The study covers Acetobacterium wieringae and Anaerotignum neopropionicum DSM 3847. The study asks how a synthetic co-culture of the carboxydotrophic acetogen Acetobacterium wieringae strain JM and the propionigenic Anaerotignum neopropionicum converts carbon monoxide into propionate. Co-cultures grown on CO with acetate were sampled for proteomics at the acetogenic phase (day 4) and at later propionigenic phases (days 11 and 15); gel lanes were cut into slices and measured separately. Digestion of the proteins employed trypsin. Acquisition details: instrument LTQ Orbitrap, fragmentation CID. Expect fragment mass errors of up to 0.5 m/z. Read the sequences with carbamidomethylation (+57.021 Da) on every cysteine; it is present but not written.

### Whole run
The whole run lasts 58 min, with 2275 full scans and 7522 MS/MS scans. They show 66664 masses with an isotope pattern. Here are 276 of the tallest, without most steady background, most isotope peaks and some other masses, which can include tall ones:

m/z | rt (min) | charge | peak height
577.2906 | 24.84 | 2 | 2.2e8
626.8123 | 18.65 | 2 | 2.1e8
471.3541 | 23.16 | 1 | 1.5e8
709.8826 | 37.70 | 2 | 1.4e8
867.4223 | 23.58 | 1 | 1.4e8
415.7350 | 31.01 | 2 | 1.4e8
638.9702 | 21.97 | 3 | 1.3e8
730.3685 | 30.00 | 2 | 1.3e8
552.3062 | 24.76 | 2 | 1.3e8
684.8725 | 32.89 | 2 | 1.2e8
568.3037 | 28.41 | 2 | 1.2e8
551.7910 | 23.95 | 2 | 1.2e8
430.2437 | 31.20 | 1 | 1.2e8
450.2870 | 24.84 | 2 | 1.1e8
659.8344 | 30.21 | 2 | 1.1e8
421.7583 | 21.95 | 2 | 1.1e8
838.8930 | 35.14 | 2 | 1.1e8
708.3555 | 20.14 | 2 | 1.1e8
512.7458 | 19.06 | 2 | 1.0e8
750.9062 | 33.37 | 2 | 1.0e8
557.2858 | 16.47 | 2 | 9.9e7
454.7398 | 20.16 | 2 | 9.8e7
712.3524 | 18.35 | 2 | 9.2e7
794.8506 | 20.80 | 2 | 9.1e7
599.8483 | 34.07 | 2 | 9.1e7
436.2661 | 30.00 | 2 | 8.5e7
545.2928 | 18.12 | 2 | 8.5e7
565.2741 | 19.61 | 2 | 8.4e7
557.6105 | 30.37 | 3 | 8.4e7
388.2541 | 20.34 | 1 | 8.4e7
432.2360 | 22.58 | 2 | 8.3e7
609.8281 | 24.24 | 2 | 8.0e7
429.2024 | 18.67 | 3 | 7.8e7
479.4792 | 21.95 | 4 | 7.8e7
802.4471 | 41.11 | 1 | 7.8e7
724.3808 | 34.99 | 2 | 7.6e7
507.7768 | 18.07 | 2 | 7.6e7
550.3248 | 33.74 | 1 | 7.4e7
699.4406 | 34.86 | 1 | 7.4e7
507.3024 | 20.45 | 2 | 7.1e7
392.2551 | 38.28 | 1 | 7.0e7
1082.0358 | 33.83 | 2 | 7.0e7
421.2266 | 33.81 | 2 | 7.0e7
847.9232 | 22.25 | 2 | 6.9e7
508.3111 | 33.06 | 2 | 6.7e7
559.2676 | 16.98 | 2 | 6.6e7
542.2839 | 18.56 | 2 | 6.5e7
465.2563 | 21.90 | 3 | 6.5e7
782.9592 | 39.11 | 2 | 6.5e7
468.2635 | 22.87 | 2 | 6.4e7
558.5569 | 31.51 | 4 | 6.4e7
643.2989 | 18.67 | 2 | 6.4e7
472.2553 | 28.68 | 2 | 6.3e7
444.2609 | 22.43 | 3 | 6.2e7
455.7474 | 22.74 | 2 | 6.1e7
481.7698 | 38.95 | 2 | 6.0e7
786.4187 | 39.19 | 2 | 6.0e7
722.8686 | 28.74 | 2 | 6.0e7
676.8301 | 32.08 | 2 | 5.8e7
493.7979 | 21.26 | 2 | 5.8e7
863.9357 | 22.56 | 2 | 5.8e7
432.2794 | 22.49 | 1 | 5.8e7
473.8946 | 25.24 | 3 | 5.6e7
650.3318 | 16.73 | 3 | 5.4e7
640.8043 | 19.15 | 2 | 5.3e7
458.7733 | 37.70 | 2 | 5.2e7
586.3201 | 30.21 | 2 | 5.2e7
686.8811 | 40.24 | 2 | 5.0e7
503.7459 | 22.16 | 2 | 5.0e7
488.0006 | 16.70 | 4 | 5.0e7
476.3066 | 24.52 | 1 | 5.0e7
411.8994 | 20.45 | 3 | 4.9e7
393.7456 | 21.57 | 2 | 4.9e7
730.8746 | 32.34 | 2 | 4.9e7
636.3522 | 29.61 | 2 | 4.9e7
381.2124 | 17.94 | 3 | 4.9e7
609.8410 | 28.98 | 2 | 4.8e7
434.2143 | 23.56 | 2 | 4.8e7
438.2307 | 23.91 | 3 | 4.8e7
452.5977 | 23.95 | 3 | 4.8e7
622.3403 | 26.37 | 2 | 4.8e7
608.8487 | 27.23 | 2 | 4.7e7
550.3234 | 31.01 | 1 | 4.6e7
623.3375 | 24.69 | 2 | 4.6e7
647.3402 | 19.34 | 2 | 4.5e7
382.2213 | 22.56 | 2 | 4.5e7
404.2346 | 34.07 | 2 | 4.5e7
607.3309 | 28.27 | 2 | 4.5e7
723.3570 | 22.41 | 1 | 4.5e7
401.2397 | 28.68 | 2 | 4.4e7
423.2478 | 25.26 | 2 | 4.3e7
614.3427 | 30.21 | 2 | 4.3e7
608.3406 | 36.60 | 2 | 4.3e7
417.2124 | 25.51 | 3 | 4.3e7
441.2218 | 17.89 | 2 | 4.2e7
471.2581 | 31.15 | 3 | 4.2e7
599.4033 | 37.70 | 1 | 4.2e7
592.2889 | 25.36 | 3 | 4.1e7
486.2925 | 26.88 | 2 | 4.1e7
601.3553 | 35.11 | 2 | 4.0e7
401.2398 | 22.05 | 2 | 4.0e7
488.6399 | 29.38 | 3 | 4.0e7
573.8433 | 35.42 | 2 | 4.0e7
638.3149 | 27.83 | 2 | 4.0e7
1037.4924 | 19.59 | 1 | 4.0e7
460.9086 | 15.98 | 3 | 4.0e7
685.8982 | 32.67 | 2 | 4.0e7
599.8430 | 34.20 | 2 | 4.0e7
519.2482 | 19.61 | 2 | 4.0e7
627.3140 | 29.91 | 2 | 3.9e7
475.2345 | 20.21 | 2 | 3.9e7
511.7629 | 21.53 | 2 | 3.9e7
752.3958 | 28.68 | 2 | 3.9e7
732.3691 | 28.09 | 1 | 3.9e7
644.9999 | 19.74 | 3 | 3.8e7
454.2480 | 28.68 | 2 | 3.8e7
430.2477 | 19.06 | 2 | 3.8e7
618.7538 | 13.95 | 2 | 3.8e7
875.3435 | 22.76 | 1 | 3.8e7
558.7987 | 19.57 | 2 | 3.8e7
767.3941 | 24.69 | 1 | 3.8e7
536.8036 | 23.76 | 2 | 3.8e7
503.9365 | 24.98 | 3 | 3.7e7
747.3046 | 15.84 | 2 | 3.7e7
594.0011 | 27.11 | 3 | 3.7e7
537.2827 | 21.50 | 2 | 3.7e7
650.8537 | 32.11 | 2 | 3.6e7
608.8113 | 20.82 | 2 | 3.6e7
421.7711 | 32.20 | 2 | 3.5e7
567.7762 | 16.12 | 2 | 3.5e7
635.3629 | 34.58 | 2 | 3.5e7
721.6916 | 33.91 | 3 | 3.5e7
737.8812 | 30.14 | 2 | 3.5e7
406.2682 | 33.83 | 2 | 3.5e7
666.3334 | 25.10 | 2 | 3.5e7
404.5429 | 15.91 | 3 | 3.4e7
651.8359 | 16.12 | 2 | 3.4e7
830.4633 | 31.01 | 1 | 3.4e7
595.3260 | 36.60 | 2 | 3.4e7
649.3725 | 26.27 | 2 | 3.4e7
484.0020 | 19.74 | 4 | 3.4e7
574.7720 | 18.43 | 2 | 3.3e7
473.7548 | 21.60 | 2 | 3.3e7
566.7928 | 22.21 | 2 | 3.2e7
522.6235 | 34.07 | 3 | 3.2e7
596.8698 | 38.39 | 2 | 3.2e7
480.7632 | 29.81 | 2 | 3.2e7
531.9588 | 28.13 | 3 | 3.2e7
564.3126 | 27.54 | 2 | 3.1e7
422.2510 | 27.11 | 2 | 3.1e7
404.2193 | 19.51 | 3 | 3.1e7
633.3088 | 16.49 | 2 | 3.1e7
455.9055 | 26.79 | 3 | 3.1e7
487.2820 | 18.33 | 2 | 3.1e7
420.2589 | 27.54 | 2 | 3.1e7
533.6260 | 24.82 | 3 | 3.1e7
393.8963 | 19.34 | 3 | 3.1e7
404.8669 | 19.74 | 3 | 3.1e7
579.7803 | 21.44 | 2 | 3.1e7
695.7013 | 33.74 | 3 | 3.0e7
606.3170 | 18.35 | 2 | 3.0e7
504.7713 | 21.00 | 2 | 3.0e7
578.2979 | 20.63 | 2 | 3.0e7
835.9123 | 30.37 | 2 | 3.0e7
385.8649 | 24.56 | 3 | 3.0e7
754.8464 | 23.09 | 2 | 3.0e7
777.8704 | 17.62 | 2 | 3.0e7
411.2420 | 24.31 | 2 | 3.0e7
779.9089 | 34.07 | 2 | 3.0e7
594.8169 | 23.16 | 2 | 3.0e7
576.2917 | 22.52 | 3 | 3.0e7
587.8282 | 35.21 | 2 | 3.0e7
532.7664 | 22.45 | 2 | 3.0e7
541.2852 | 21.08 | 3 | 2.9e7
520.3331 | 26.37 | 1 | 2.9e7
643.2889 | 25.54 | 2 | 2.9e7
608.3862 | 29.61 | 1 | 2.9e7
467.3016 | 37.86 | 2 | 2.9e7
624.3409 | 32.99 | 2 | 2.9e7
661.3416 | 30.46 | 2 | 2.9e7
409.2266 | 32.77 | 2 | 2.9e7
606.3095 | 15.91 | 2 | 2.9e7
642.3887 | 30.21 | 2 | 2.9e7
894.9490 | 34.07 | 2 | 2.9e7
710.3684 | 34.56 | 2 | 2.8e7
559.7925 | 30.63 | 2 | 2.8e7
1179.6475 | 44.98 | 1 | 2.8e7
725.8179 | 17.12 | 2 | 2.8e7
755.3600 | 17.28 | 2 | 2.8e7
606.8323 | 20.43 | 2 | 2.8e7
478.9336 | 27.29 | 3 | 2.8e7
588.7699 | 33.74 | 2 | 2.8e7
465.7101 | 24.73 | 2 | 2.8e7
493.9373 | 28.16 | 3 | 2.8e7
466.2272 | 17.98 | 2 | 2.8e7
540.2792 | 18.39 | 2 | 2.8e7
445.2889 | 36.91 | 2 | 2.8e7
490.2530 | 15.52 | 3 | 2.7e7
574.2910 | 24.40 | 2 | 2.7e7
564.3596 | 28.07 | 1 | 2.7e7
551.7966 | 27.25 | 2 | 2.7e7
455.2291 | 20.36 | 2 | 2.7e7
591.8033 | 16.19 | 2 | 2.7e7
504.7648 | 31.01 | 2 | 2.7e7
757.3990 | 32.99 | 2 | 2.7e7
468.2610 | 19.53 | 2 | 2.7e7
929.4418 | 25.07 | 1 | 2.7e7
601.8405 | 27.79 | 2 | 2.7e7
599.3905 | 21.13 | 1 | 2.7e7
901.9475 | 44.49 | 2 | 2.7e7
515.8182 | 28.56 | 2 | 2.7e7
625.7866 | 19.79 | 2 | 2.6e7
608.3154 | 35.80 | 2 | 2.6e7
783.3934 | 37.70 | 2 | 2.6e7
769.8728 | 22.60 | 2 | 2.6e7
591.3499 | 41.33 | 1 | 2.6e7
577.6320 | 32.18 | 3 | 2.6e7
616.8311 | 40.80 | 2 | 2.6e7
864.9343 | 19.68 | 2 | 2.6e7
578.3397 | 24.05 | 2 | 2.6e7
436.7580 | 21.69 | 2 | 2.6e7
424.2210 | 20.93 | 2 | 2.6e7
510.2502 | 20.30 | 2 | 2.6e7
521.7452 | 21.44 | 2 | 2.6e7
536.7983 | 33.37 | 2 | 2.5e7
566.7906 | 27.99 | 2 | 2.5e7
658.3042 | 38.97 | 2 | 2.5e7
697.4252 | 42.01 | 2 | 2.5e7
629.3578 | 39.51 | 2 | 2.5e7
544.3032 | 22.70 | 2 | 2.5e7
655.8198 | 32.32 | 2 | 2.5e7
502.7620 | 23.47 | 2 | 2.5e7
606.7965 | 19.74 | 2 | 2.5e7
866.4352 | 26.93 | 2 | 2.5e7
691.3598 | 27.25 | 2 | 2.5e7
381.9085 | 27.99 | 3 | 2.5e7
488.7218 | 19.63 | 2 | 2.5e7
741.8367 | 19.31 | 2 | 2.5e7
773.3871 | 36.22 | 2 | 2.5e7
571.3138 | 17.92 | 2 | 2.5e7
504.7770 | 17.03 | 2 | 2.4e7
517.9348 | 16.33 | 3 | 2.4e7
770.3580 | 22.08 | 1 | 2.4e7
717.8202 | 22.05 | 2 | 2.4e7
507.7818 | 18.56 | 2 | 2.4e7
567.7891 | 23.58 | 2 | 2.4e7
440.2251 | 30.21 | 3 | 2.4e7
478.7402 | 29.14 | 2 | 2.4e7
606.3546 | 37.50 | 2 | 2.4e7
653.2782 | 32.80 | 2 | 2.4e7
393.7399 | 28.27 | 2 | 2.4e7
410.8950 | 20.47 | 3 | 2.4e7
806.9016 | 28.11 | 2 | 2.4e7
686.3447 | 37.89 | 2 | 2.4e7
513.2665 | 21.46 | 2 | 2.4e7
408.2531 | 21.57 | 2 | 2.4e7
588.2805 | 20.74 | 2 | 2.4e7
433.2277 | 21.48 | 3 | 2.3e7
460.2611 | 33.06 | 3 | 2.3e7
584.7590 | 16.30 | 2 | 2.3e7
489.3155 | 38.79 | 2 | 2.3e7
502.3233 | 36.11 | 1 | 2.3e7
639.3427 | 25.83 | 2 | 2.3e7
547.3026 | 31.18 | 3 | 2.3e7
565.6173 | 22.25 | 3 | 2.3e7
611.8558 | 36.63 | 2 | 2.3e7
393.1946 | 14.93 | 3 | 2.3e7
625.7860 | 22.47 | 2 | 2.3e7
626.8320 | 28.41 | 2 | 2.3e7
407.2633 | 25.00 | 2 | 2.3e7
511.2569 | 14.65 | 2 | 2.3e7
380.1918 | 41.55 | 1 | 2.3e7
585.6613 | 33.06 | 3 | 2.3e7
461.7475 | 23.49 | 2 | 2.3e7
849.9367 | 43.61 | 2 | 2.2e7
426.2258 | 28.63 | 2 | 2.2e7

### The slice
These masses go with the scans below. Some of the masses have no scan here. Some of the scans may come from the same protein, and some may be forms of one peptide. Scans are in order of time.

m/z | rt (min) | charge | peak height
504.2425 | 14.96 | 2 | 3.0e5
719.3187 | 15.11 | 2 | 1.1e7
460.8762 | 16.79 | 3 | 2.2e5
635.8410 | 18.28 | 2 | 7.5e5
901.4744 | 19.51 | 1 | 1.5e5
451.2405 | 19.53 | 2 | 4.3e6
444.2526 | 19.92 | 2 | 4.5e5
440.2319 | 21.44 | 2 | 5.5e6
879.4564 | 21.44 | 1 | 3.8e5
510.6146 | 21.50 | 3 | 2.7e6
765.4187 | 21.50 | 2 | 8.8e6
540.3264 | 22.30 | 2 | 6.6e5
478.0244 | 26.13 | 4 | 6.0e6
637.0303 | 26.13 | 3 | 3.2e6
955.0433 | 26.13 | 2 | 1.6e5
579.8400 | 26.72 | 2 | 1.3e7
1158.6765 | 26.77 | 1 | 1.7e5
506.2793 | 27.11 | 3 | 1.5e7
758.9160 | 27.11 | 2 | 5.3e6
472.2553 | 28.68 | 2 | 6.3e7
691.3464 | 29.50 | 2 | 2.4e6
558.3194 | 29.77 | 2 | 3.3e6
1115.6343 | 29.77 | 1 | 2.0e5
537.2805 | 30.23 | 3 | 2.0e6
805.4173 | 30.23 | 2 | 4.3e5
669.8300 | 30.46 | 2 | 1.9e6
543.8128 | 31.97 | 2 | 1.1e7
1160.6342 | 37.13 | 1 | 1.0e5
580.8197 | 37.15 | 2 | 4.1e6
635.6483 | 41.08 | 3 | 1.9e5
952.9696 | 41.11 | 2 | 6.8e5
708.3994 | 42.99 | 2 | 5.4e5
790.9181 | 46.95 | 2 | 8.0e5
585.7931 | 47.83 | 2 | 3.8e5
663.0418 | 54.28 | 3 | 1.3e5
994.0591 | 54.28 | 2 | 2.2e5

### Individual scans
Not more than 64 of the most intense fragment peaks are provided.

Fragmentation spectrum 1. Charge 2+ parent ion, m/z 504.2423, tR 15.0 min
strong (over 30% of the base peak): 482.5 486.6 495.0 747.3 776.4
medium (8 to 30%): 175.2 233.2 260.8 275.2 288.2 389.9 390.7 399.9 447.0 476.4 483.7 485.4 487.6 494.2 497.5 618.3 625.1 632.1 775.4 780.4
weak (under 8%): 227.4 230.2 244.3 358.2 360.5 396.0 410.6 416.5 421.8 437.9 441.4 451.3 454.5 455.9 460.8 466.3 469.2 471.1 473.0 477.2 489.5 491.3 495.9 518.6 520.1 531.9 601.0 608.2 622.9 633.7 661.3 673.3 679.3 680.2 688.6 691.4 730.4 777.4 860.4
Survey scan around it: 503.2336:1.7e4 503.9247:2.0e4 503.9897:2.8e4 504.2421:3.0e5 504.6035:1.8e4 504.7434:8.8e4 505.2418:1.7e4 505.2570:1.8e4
Matched peaks:
747.3	y6
860.4	y7
233.2	a2
618.3	y5 or b5
495.0	prec-H2O²⁺
Potential peptides:
#1 FLENNNEK (0.40)
From: Riboflavin synthase (ribE, A0A136WC86, Anaerotignum neopropionicum), if the peptide is right

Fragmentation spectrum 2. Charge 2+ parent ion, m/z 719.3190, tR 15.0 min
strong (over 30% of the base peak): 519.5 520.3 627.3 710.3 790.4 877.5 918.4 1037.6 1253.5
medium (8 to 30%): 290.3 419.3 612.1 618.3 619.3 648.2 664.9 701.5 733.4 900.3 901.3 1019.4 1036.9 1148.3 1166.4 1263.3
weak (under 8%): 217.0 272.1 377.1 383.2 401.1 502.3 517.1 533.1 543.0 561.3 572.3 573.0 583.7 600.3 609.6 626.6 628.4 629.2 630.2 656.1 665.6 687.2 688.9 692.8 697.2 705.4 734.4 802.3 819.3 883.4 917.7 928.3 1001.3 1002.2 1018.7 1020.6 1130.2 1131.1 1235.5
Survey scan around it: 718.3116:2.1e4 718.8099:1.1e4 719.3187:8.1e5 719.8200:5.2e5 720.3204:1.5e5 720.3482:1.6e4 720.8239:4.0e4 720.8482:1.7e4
Matched peaks:
290.3	y2
419.3	y3
520.3	y4
619.3	y5
733.4	y6
790.4	y7
877.5	y8
1037.6	y9
519.5	y9²⁺
1166.4	y10
1253.5	y11
627.3	y11²⁺
561.3	b5
648.2	b6
705.4	b7
819.3	b8
918.4	b9
1019.4	b10
502.3	y4-H2O
1235.5	y11-H2O
618.3	y11-H2O²⁺
383.2	b4-H2O
630.2	b6-H2O
687.2	b7-H2O
802.3	b8-NH3
900.3	b9-H2O
901.3	b9-NH3
710.3	prec-H2O²⁺
734.4	y6 13C
1020.6	b10 13C
Potential peptides:
#1 AISECSGNVTEDR (0.99)
From: Probable nicotinate-nucleotide pyrophosphorylase [carboxylating] (nadC, A0A5D0WPR0, Acetobacterium wieringae)

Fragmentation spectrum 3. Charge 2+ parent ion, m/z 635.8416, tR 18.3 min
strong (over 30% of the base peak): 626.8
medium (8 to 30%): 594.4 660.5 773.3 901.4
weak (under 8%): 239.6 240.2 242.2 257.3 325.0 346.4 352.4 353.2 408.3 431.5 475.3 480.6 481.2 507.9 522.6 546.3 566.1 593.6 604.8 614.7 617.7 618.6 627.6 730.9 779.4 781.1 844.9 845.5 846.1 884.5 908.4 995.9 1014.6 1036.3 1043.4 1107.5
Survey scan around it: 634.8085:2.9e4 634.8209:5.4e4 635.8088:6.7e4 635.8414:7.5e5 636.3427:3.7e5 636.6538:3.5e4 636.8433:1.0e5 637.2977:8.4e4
Matched peaks:
475.3	y4
546.3	y5
660.5	y6
773.3	y7
901.4	y8
1014.6	y9
507.9	y9²⁺
353.2	b3-NH3
481.2	b4-NH3
594.4	b5-NH3
779.4	b7-NH3
626.8	prec-H2O²⁺
Potential peptides:
#1 QQIQINAEQAK (0.99)
From: Riboflavin biosynthesis protein (ribF, A0A136WDE4, Anaerotignum neopropionicum)

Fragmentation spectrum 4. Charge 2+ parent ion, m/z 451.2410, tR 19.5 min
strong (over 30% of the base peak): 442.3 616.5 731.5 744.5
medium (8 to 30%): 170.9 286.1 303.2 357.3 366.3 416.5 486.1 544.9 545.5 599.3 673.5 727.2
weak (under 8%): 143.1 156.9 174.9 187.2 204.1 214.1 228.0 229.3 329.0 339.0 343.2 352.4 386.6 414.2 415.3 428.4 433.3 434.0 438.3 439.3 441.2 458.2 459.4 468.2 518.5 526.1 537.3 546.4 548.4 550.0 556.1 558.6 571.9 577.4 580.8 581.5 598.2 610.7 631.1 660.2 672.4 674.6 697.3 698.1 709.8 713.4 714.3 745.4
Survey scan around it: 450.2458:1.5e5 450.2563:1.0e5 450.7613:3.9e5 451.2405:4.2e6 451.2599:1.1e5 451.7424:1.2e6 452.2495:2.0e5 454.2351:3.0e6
Matched peaks:
303.2	y2
416.5	y3
545.5	y4
616.5	y5
731.5	y6
366.3	y6²⁺
170.9	b2
286.1	b3
357.3	b4
486.1	b5
599.3	b6
727.2	b7
713.4	y6-H2O
714.3	y6-NH3
468.2	b5-H2O
143.1	a2
442.3	prec-H2O²⁺
546.4	y4 13C
Potential peptides:
#1 GLDAEIQR (0.99)
From: NAD(P)H-dependent oxidoreductase (FXB42_00640, A0A5D0WV99, Acetobacterium wieringae)

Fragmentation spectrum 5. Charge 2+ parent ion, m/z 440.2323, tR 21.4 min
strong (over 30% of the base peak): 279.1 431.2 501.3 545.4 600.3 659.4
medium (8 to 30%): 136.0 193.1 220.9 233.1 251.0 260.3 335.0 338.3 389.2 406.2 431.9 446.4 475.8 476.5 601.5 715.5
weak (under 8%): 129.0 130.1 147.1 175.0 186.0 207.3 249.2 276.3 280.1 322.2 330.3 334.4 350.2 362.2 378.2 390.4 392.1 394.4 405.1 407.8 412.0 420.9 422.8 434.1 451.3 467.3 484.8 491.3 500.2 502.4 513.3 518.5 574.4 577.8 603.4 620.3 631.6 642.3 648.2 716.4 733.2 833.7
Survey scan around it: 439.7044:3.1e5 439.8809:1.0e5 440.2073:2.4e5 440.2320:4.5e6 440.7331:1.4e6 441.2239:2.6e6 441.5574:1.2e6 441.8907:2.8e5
Matched peaks:
147.1	y1
260.3	y2
389.2	y3
446.4	y4
545.4	y5
659.4	y6
220.9	b2
335.0	b3
434.1	b4
491.3	b5
620.3	b6
733.2	b7
129.0	y1-H2O
642.3	y6-NH3
715.5	b7-H2O
193.1	a2
406.2	a4
431.2	prec-H2O²⁺
136.0	immonium Y
Potential peptides:
#1 GYNVGELK (0.99)
From: Redox-sensing transcriptional repressor Rex (rex, A0A1F2PF28, Acetobacterium wieringae)

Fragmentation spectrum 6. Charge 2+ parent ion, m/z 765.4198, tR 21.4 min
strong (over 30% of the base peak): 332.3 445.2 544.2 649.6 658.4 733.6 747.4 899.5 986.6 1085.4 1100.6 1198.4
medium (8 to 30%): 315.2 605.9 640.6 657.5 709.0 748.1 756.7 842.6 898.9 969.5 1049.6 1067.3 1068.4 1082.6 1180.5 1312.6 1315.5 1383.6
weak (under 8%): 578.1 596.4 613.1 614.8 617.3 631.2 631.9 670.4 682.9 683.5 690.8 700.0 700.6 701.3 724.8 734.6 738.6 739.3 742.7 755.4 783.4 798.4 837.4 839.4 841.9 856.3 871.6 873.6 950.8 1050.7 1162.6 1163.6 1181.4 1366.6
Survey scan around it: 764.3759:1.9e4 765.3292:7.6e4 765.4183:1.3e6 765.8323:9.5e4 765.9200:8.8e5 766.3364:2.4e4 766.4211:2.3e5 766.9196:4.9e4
Matched peaks:
332.3	y3
445.2	y4
657.5	y6
842.6	y8
899.5	y9
986.6	y10
1100.6	y11
614.8	y12²⁺
1315.5	y13
658.4	y13²⁺
709.0	y14²⁺
631.2	b6
1085.4	b11
1198.4	b12
1312.6	b13
1383.6	b14
315.2	y3-NH3
1082.6	y11-H2O
605.9	y12-H2O²⁺
670.4	b7-H2O
856.3	b9-NH3
1067.3	b11-H2O
1068.4	b11-NH3
1180.5	b12-H2O
1366.6	b14-NH3
544.2	y5 or b5
969.5	b10-NH3 or y10-NH3
756.7	prec-H2O²⁺
1181.4	b12-H2O 13C
Potential peptides:
#1 ITSQNSGGQLVINAK (0.99)
From: Riboflavin synthase (ribE, A0A136WC86, Anaerotignum neopropionicum)

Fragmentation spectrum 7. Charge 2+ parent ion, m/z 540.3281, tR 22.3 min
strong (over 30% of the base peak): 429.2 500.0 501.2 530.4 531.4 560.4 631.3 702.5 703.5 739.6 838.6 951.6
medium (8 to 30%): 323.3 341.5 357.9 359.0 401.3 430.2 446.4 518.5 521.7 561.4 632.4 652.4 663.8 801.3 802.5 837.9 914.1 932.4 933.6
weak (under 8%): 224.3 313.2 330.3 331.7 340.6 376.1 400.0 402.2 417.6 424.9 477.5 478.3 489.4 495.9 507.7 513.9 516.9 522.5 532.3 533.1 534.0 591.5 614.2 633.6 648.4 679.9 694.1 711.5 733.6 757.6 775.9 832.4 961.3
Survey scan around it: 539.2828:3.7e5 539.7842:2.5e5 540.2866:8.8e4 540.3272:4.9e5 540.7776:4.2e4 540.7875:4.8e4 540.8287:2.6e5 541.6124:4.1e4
Matched peaks:
376.1	y4
489.4	y5
652.4	y6
739.6	y7
838.6	y8
951.6	y9
591.5	b5
832.4	b8
933.6	b9
224.3	b2-H2O
323.3	b3-H2O
757.6	b7-H2O
313.2	a3
531.4	prec-H2O²⁺
Potential peptides:
#1 KLVSYLAGTK (0.99)
From: Probable nicotinate-nucleotide pyrophosphorylase [carboxylating] (nadC, A0A5D0WPR0, Acetobacterium wieringae)

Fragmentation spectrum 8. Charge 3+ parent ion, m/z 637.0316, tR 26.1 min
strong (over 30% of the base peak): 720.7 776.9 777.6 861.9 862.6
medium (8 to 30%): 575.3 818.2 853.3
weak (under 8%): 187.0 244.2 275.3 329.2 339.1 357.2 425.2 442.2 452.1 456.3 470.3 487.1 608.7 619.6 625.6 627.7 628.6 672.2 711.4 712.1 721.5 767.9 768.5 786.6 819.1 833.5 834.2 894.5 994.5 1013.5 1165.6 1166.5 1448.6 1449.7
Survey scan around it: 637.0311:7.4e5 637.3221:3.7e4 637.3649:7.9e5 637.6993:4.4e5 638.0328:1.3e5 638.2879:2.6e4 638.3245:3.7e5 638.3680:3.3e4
Matched peaks:
275.3	y2
672.2	y12²⁺
720.7	y13²⁺
776.9	y14²⁺
833.5	y15²⁺
861.9	y16²⁺
575.3	y16³⁺
244.2	b3
357.2	b4
470.3	b5
818.2	b16²⁺
711.4	y13-H2O²⁺
853.3	y16-H2O²⁺
329.2	a4
Potential peptides:
#1 SVGIIPHTGTQTTLLDKK (0.90)
From: Riboflavin synthase (ribE, A0A136WC86, Anaerotignum neopropionicum)

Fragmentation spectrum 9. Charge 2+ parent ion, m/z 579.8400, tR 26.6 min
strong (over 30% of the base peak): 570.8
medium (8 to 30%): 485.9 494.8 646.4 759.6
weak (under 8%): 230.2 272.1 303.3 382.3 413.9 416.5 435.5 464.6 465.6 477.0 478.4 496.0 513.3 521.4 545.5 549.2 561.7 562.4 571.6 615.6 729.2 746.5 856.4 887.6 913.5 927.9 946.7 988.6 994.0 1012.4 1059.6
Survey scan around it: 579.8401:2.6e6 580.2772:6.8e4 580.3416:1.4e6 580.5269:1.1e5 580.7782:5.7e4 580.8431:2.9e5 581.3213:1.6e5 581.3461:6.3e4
Matched peaks:
303.3	y3
545.5	y5
646.4	y6
759.6	y7
887.6	y8
988.6	y9
494.8	y9²⁺
513.3	b5
856.4	b8
1012.4	b10
485.9	y9-H2O²⁺
570.8	prec-H2O²⁺
Potential peptides:
#1 VATQITELGVK (0.99)
From: Redox-sensing transcriptional repressor Rex (rex, A0A1F2PF28, Acetobacterium wieringae)

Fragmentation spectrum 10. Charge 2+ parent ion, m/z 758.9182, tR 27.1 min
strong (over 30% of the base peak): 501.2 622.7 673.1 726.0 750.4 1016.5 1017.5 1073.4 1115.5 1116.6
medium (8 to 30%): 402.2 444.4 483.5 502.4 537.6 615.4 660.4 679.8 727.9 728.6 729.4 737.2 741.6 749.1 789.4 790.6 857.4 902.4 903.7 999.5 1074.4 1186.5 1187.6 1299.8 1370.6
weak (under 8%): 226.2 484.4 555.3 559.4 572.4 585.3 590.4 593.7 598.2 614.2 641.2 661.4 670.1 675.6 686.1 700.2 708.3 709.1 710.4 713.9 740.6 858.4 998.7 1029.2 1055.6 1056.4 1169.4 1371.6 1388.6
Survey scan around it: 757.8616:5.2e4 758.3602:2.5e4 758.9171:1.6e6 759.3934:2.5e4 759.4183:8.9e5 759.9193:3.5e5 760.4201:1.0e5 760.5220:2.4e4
Matched peaks:
444.4	y4
559.4	y5
660.4	y6
789.4	y7
902.4	y8
1016.5	y9
1115.5	y10
622.7	y11²⁺
679.8	y12²⁺
708.3	y13²⁺
402.2	b4
501.2	b5
615.4	b6
728.6	b7
857.4	b8
1073.4	b10
1186.5	b11
1299.8	b12
1370.6	b13
998.7	y9-H2O
999.5	y9-NH3
598.2	b6-NH3
710.4	b7-H2O
1055.6	b10-H2O
750.4	prec-H2O²⁺
502.4	b5 13C
661.4	y6 13C
729.4	b7 13C
858.4	b8 13C
1017.5	y9 13C
1074.4	b10 13C
1116.6	y10 13C
1187.6	b11 13C
1371.6	b13 13C
Potential peptides:
#1 TGDKVNLETDIIAK (0.99)
From: Riboflavin synthase (ribE, A0A136WC86, Anaerotignum neopropionicum)

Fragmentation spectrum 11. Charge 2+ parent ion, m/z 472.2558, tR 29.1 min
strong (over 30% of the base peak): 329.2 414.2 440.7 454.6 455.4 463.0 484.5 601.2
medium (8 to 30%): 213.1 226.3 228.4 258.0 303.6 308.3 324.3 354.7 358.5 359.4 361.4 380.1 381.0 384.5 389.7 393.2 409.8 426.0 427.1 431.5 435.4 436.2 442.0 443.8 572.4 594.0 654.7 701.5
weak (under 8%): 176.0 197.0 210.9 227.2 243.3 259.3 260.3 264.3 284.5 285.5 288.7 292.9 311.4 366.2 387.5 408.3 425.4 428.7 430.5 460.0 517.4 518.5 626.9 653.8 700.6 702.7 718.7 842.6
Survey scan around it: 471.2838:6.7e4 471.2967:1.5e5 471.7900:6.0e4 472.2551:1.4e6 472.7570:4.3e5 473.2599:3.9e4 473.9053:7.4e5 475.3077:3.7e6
Matched peaks: no assignments
Potential peptides: no confident match

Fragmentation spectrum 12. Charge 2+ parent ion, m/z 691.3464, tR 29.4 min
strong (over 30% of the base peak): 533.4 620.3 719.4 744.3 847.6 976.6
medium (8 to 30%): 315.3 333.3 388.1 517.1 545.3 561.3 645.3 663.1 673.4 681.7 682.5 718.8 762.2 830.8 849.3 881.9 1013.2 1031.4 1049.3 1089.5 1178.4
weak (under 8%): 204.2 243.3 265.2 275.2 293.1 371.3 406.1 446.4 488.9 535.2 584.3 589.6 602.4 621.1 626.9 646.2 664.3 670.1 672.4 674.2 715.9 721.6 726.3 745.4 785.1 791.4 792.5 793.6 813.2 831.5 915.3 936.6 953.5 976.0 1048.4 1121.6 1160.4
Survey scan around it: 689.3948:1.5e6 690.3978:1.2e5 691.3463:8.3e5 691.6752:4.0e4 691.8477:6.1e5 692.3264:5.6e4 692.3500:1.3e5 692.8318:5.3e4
Matched peaks:
204.2	y2
333.3	y3
446.4	y4
533.4	y5
620.3	y6
719.4	y7
847.6	y8
976.6	y9
488.9	y9²⁺
1089.5	y10
545.3	y10²⁺
626.9	y11²⁺
293.1	b2
406.1	b3
535.2	b4
663.1	b5
762.2	b6
849.3	b7
936.6	b8
1049.3	b9
1178.4	b10
275.2	b2-H2O
388.1	b3-H2O
517.1	b4-H2O
645.3	b5-H2O
744.3	b6-H2O
1031.4	b9-H2O
1160.4	b10-H2O
265.2	a2
621.1	y6 13C
Potential peptides:
#1 EYLEQVSSLEGK (0.99)
From: NAD(P)H-dependent oxidoreductase (FXB42_00640, A0A5D0WV99, Acetobacterium wieringae)

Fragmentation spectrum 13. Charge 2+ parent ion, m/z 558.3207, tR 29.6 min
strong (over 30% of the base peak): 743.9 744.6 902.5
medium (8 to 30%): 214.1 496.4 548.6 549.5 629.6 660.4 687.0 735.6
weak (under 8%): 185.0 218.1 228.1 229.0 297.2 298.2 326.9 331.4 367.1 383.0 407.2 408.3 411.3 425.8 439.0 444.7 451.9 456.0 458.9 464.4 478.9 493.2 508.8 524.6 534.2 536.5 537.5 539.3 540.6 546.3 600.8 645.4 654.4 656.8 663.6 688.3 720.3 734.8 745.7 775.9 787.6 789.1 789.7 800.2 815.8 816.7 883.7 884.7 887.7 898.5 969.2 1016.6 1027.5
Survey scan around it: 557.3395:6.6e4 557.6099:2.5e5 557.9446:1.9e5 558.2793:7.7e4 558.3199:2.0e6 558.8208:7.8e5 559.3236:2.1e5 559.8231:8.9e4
Compared with scan 10, this peptide measures about 401.19 Da lighter. Shared peaks include scan 10's y6, y8 and y9. Shifted by that mass: scan 10's b6 to 214.1 (b2 here), b12 to 898.5 (b8 here).
Matched peaks:
218.1	y2
331.4	y3
660.4	y6
902.5	y8
451.9	y8²⁺
1016.6	y9
508.8	y9²⁺
214.1	b2
898.5	b8
539.3	b5-H2O
549.5	prec-H2O²⁺
Potential peptides:
#1 VNLETDIIAK (0.99)
From: Riboflavin synthase (ribE, A0A136WC86, Anaerotignum neopropionicum)

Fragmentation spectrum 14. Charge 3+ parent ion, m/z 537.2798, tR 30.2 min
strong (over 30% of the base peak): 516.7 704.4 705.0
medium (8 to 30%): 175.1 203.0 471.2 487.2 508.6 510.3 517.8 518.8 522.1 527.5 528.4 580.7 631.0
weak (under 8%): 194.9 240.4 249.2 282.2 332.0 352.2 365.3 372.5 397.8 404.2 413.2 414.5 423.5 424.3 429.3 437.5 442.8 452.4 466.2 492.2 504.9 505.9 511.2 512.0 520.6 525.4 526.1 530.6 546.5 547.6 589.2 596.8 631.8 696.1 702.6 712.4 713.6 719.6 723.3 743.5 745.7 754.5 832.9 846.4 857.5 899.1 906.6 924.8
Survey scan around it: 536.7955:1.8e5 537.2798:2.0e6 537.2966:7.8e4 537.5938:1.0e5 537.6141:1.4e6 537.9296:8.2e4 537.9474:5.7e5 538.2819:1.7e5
Matched peaks:
175.1	y1
743.5	y6
487.2	y8²⁺
580.7	y10²⁺
631.0	y11²⁺
704.4	y12²⁺
203.0	b2
522.1	b5
Potential peptides:
#1 TTFTADVMPETLKR (0.98)
From: Riboflavin synthase (ribE, A0A136WC86, Anaerotignum neopropionicum)

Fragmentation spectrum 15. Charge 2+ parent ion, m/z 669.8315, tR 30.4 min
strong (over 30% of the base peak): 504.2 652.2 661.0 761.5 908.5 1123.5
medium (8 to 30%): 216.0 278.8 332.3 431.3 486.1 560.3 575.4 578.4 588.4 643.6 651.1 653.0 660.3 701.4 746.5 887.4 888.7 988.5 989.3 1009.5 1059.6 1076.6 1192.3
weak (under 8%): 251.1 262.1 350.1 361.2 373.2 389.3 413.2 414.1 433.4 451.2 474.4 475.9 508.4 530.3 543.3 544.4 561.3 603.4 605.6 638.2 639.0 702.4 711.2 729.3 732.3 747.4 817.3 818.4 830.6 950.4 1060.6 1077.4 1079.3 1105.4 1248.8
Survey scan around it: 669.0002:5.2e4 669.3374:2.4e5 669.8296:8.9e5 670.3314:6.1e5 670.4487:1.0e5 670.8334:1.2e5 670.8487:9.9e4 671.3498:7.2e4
Matched peaks:
389.3	y3
504.2	y4
575.4	y5
761.5	y7
908.5	y8
1009.5	y9
1123.5	y10
216.0	b2
431.3	b4
578.4	b5
950.4	b9
1079.3	b10
1192.3	b11
1105.4	y10-H2O
413.2	b4-H2O
560.3	b5-H2O
746.5	b7-H2O
817.3	b8-H2O
661.0	prec-H2O²⁺
Potential peptides:
#1 TNNTFSVADELK (0.99)
From: NAD(P)H-dependent oxidoreductase (FXB42_00640, A0A5D0WV99, Acetobacterium wieringae)

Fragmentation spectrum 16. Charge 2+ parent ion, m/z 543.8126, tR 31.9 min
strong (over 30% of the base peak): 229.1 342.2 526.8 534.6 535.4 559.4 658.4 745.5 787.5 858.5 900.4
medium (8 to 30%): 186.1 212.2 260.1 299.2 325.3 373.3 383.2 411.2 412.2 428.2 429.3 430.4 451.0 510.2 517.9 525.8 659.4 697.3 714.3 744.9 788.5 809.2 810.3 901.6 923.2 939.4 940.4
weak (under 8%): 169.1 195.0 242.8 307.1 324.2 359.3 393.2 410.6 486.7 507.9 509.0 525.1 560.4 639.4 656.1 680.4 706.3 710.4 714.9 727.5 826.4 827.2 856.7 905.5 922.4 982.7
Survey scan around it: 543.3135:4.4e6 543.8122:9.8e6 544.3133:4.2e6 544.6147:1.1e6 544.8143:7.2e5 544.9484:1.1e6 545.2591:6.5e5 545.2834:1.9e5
Matched peaks:
260.1	y2
373.3	y3
658.4	y6
745.5	y7
858.5	y8
229.1	b2
342.2	b3
714.3	b7
940.4	b9
727.5	y7-H2O
212.2	b2-NH3
324.2	b3-H2O
325.3	b3-NH3
411.2	b4-H2O
697.3	b7-NH3
810.3	b8-NH3
534.6	prec-H2O²⁺
659.4	y6 13C
Potential peptides:
#1 NNLSDGILLK (0.99)
From: Probable nicotinate-nucleotide pyrophosphorylase [carboxylating] (nadC, A0A5D0WPR0, Acetobacterium wieringae)

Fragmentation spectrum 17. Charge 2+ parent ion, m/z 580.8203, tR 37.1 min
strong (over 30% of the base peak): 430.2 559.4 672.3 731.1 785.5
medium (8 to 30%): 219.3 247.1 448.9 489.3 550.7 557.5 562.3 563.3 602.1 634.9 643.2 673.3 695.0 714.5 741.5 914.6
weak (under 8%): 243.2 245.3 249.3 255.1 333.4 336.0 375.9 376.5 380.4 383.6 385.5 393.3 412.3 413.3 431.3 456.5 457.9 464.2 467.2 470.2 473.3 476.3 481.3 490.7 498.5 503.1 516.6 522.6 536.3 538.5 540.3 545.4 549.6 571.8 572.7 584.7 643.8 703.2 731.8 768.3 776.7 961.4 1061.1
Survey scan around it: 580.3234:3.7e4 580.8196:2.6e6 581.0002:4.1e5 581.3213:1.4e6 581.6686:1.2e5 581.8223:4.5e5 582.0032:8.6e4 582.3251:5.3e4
Matched peaks:
333.4	y3
430.2	y4
559.4	y5
672.3	y6
785.5	y7
914.6	y8
247.1	b2
489.3	b4
602.1	b5
412.3	y4-H2O
768.3	y7-NH3
448.9	y8-H2O²⁺
219.3	a2
431.3	y4 13C
673.3	y6 13C
Potential peptides:
#1 VFELLEPSAR (0.99)
From: Probable nicotinate-nucleotide pyrophosphorylase [carboxylating] (nadC, A0A5D0WPR0, Acetobacterium wieringae)

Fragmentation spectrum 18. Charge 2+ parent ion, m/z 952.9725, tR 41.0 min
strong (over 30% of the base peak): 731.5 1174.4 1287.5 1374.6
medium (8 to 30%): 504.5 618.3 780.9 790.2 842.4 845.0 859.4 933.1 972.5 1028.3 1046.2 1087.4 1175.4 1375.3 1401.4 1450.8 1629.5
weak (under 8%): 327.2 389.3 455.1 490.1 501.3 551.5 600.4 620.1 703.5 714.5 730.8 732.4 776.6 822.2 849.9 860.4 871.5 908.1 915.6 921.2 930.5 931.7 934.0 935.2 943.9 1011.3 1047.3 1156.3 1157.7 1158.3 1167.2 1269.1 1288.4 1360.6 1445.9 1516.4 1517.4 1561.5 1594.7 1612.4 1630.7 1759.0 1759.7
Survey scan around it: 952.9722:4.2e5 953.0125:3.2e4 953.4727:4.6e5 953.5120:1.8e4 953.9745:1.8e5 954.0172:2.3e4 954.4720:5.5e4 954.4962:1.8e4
Matched peaks:
389.3	y3
859.4	y7
972.5	y8
1087.4	y9
1450.8	y12
871.5	y14²⁺
327.2	b2
455.1	b3
933.1	b7
1046.2	b8
1401.4	b11
1516.4	b12
1629.5	b13
842.4	y7-NH3
1561.5	y13-NH3
780.9	y13-H2O²⁺
1028.3	b8-H2O
618.3	y5 or b4
731.5	y6 or b5
790.2	a6 or y13²⁺
1174.4	y10 or b9
1287.5	y11 or b10
943.9	prec-H2O²⁺
860.4	y7 13C
934.0	b7 13C
1047.3	b8 13C
1517.4	b12 13C
Potential peptides:
#1 YYQYLSDLQLNDIEK (0.99)
From: Redox-sensing transcriptional repressor Rex (rex, A0A1F2PF28, Acetobacterium wieringae)

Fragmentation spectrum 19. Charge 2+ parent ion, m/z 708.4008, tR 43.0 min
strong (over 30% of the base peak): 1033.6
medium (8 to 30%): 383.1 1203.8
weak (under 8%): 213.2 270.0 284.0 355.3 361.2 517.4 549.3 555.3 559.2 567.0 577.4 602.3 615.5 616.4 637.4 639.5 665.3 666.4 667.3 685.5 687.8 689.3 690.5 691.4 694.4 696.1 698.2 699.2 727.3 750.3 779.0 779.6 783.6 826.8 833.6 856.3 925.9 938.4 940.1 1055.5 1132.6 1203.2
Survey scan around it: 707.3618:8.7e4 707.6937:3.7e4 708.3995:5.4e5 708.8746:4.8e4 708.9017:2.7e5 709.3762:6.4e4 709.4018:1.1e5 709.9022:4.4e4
Matched peaks:
637.4	y5
750.3	y6
1033.6	y9
517.4	y9²⁺
1132.6	y10
567.0	y10²⁺
1203.8	y11
213.2	b2
284.0	b3
383.1	b4
666.4	b7
779.6	b8
1055.5	b10
355.3	a4
667.3	b7 13C
Potential peptides:
#1 VIAVPSVLFEGER (0.99)
From: Riboflavin biosynthesis protein (ribF, A0A136WDE4, Anaerotignum neopropionicum)

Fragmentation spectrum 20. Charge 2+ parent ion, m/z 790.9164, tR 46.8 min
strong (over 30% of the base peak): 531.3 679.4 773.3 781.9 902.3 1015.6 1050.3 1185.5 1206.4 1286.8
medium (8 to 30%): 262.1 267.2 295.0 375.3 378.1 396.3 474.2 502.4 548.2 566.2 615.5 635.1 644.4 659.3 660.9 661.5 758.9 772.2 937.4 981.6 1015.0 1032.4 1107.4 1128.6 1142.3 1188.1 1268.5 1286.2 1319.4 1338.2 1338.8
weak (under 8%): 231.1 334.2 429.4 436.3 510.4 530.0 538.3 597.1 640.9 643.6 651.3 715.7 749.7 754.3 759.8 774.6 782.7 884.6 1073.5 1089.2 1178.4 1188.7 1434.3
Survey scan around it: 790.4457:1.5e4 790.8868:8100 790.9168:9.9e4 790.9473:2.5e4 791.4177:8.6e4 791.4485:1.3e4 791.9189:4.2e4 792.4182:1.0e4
Matched peaks:
262.1	y2
375.3	y3
474.2	y4
531.3	y5
644.4	y6
773.3	y7
902.3	y8
1015.6	y9
1128.6	y10
1185.5	y11
1286.8	y12
643.6	y12²⁺
295.0	b2
566.2	b5
679.4	b6
937.4	b8
1050.3	b9
1107.4	b10
1206.4	b11
1319.4	b12
884.6	y8-H2O
1268.5	y12-H2O
378.1	b3-H2O
548.2	b5-H2O
1032.4	b9-H2O
267.2	a2
538.3	a5
651.3	a6
781.9	prec-H2O²⁺
Potential peptides:
#1 M[Oxidation]FTGLIEEIGVIDK (0.99)
From: Riboflavin synthase (ribE, A0A136WC86, Anaerotignum neopropionicum)

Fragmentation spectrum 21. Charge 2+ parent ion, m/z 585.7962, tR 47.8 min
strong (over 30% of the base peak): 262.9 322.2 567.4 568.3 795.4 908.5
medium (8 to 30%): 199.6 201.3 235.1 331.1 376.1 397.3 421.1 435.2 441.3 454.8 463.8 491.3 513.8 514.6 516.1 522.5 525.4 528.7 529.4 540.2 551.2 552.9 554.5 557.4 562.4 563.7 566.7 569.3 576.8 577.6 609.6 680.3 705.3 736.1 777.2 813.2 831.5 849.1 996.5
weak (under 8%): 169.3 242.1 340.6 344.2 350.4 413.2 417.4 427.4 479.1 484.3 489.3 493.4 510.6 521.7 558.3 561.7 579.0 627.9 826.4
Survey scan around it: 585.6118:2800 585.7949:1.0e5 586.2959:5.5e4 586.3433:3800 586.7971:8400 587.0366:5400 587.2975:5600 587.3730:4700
Matched peaks:
322.2	y2
435.2	y3
522.5	y4
680.3	y6
340.6	y6²⁺
795.4	y7
908.5	y8
454.8	y8²⁺
262.9	b2
376.1	b3
491.3	b4
562.4	b5
736.1	b7
996.5	b9
417.4	y3-H2O
831.5	b8-H2O
235.1	a2
576.8	prec-H2O²⁺
Potential peptides:
#1 DFLDASSLFR (0.99)
From: Phosphoserine aminotransferase (serC, A0A136WHW9, Anaerotignum neopropionicum)

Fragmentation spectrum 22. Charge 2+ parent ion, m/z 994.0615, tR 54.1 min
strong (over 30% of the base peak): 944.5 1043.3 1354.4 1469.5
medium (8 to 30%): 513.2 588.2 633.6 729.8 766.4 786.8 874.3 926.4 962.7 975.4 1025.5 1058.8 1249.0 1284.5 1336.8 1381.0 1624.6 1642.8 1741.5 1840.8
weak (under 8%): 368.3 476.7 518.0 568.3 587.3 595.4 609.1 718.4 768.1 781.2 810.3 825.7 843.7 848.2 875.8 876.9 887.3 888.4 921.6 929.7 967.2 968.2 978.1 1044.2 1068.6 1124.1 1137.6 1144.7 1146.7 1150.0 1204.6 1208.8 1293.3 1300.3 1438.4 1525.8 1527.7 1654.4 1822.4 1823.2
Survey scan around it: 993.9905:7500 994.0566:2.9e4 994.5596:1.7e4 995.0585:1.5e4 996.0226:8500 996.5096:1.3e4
Matched peaks:
588.2	y6
887.3	y9
944.5	y10
1144.7	y12
1354.4	y14
1469.5	y15
518.0	b5
1642.8	b17
1741.5	b18
1840.8	b19
1438.4	b15-H2O
1624.6	b17-H2O
513.2	y5-H2O or y11-H2O²⁺
926.4	b9-H2O or y10-H2O
1025.5	y11-H2O or b10-H2O
1043.3	y11 or b10
888.4	y9 13C
Potential peptides:
#1 GVFDVDPLTVGTVVGSVVVK (0.99)
From: Redox-sensing transcriptional repressor Rex (rex, A0A1F2PF28, Acetobacterium wieringae)

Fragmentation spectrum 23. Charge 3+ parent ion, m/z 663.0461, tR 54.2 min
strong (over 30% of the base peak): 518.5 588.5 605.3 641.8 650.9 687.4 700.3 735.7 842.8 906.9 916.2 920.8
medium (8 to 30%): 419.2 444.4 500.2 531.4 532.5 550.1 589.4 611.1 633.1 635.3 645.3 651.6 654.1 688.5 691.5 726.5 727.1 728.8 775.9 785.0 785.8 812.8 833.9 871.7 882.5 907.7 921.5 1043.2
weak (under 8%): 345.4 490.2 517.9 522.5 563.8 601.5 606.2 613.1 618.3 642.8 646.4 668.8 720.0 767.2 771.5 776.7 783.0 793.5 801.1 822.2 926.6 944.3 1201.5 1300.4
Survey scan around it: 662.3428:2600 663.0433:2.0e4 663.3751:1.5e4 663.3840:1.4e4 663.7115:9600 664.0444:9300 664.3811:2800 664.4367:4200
Matched peaks:
345.4	y3
444.4	y4
531.4	y5
588.5	y6
687.4	y7
735.7	y15²⁺
785.0	y16²⁺
842.8	y17²⁺
916.2	y18²⁺
419.2	b4
518.5	b5
633.1	b6
944.3	b9
1201.5	b12
601.5	b12²⁺
650.9	b13²⁺
700.3	b14²⁺
728.8	b15²⁺
822.2	b17²⁺
871.7	b18²⁺
920.8	b19²⁺
726.5	y15-H2O²⁺
500.2	b5-H2O
641.8	b13-H2O²⁺
691.5	b14-H2O²⁺
720.0	b15-H2O²⁺
589.4	y6 13C
688.5	y7 13C
Potential peptides:
#1 GVFDVDPLTVGTVVGSVVVK (0.99)
From: Redox-sensing transcriptional repressor Rex (rex, A0A1F2PF28, Acetobacterium wieringae)

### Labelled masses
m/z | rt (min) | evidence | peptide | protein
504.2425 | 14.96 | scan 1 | FLENNNEK (only a guess) | ribE, if the peptide is right
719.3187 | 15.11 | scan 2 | AISECSGNVTEDR | nadC
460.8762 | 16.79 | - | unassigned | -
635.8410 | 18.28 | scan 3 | QQIQINAEQAK | ribF
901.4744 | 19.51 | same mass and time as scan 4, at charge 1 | GLDAEIQR | NAD(P)H-dependent oxidoreductase (A0A5D0WV99)
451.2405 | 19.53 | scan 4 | GLDAEIQR | NAD(P)H-dependent oxidoreductase (A0A5D0WV99)
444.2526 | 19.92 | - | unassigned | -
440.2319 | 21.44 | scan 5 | GYNVGELK | rex
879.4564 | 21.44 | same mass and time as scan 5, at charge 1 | GYNVGELK | rex
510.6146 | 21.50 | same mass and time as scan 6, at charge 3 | ITSQNSGGQLVINAK | ribE
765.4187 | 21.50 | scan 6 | ITSQNSGGQLVINAK | ribE
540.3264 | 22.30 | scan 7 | KLVSYLAGTK | nadC
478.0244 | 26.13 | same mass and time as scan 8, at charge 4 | SVGIIPHTGTQTTLLDKK | ribE
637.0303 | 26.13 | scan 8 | SVGIIPHTGTQTTLLDKK | ribE
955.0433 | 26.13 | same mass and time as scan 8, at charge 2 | SVGIIPHTGTQTTLLDKK | ribE
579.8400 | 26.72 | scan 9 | VATQITELGVK | rex
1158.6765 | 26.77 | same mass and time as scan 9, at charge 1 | VATQITELGVK | rex
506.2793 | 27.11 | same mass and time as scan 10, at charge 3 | TGDKVNLETDIIAK | ribE
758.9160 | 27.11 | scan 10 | TGDKVNLETDIIAK | ribE
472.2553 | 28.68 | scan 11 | unassigned | -
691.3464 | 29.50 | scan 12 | EYLEQVSSLEGK | NAD(P)H-dependent oxidoreductase (A0A5D0WV99)
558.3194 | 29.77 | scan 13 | VNLETDIIAK | ribE
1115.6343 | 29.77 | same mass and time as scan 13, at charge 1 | VNLETDIIAK | ribE
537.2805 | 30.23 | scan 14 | TTFTADVMPETLKR | ribE
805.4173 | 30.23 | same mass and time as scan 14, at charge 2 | TTFTADVMPETLKR | ribE
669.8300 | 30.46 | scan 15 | TNNTFSVADELK | NAD(P)H-dependent oxidoreductase (A0A5D0WV99)
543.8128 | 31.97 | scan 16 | NNLSDGILLK | nadC
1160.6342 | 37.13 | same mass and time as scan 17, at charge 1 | VFELLEPSAR | nadC
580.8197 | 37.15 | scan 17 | VFELLEPSAR | nadC
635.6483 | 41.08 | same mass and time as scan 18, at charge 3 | YYQYLSDLQLNDIEK | rex
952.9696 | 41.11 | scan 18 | YYQYLSDLQLNDIEK | rex
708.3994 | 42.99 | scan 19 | VIAVPSVLFEGER | ribF
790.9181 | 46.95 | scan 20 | M[Oxidation]FTGLIEEIGVIDK | ribE
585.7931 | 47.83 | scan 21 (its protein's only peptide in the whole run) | DFLDASSLFR | serC (rests on one peptide)
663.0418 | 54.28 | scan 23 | GVFDVDPLTVGTVVGSVVVK | rex
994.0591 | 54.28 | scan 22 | GVFDVDPLTVGTVVGSVVVK | rex

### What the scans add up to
- Scans 2, 7, 16 and 17: 4 peptides of Probable nicotinate-nucleotide pyrophosphorylase [carboxylating] (nadC, A0A5D0WPR0, Acetobacterium wieringae). These scans cover residues 59-68, 118-127, 158-167 and 236-248 of its 291 residues.
- Scans 3 and 19: 2 peptides of Riboflavin biosynthesis protein (ribF, A0A136WDE4, Anaerotignum neopropionicum). These scans cover residues 148-160 and 291-301 of its 318 residues.
- Scans 4, 12 and 15: 3 peptides of NAD(P)H-dependent oxidoreductase (FXB42_00640, A0A5D0WV99, Acetobacterium wieringae). These scans cover residues 11-22, 29-36 and 81-92 of its 155 residues.
- Scans 5, 9, 18, 22 and 23: 4 peptides of Redox-sensing transcriptional repressor Rex (rex, A0A1F2PF28, Acetobacterium wieringae). These scans cover residues 19-33, 66-73, 115-134 and 163-173 of its 209 residues.
- Scans 6, 8, 10, 13, 14 and 20: 6 peptides of Riboflavin synthase (ribE, A0A136WC86, Anaerotignum neopropionicum). These scans cover residues 1-29, 56-69 and 156-187 of its 213 residues. Scan 1 may belong here too.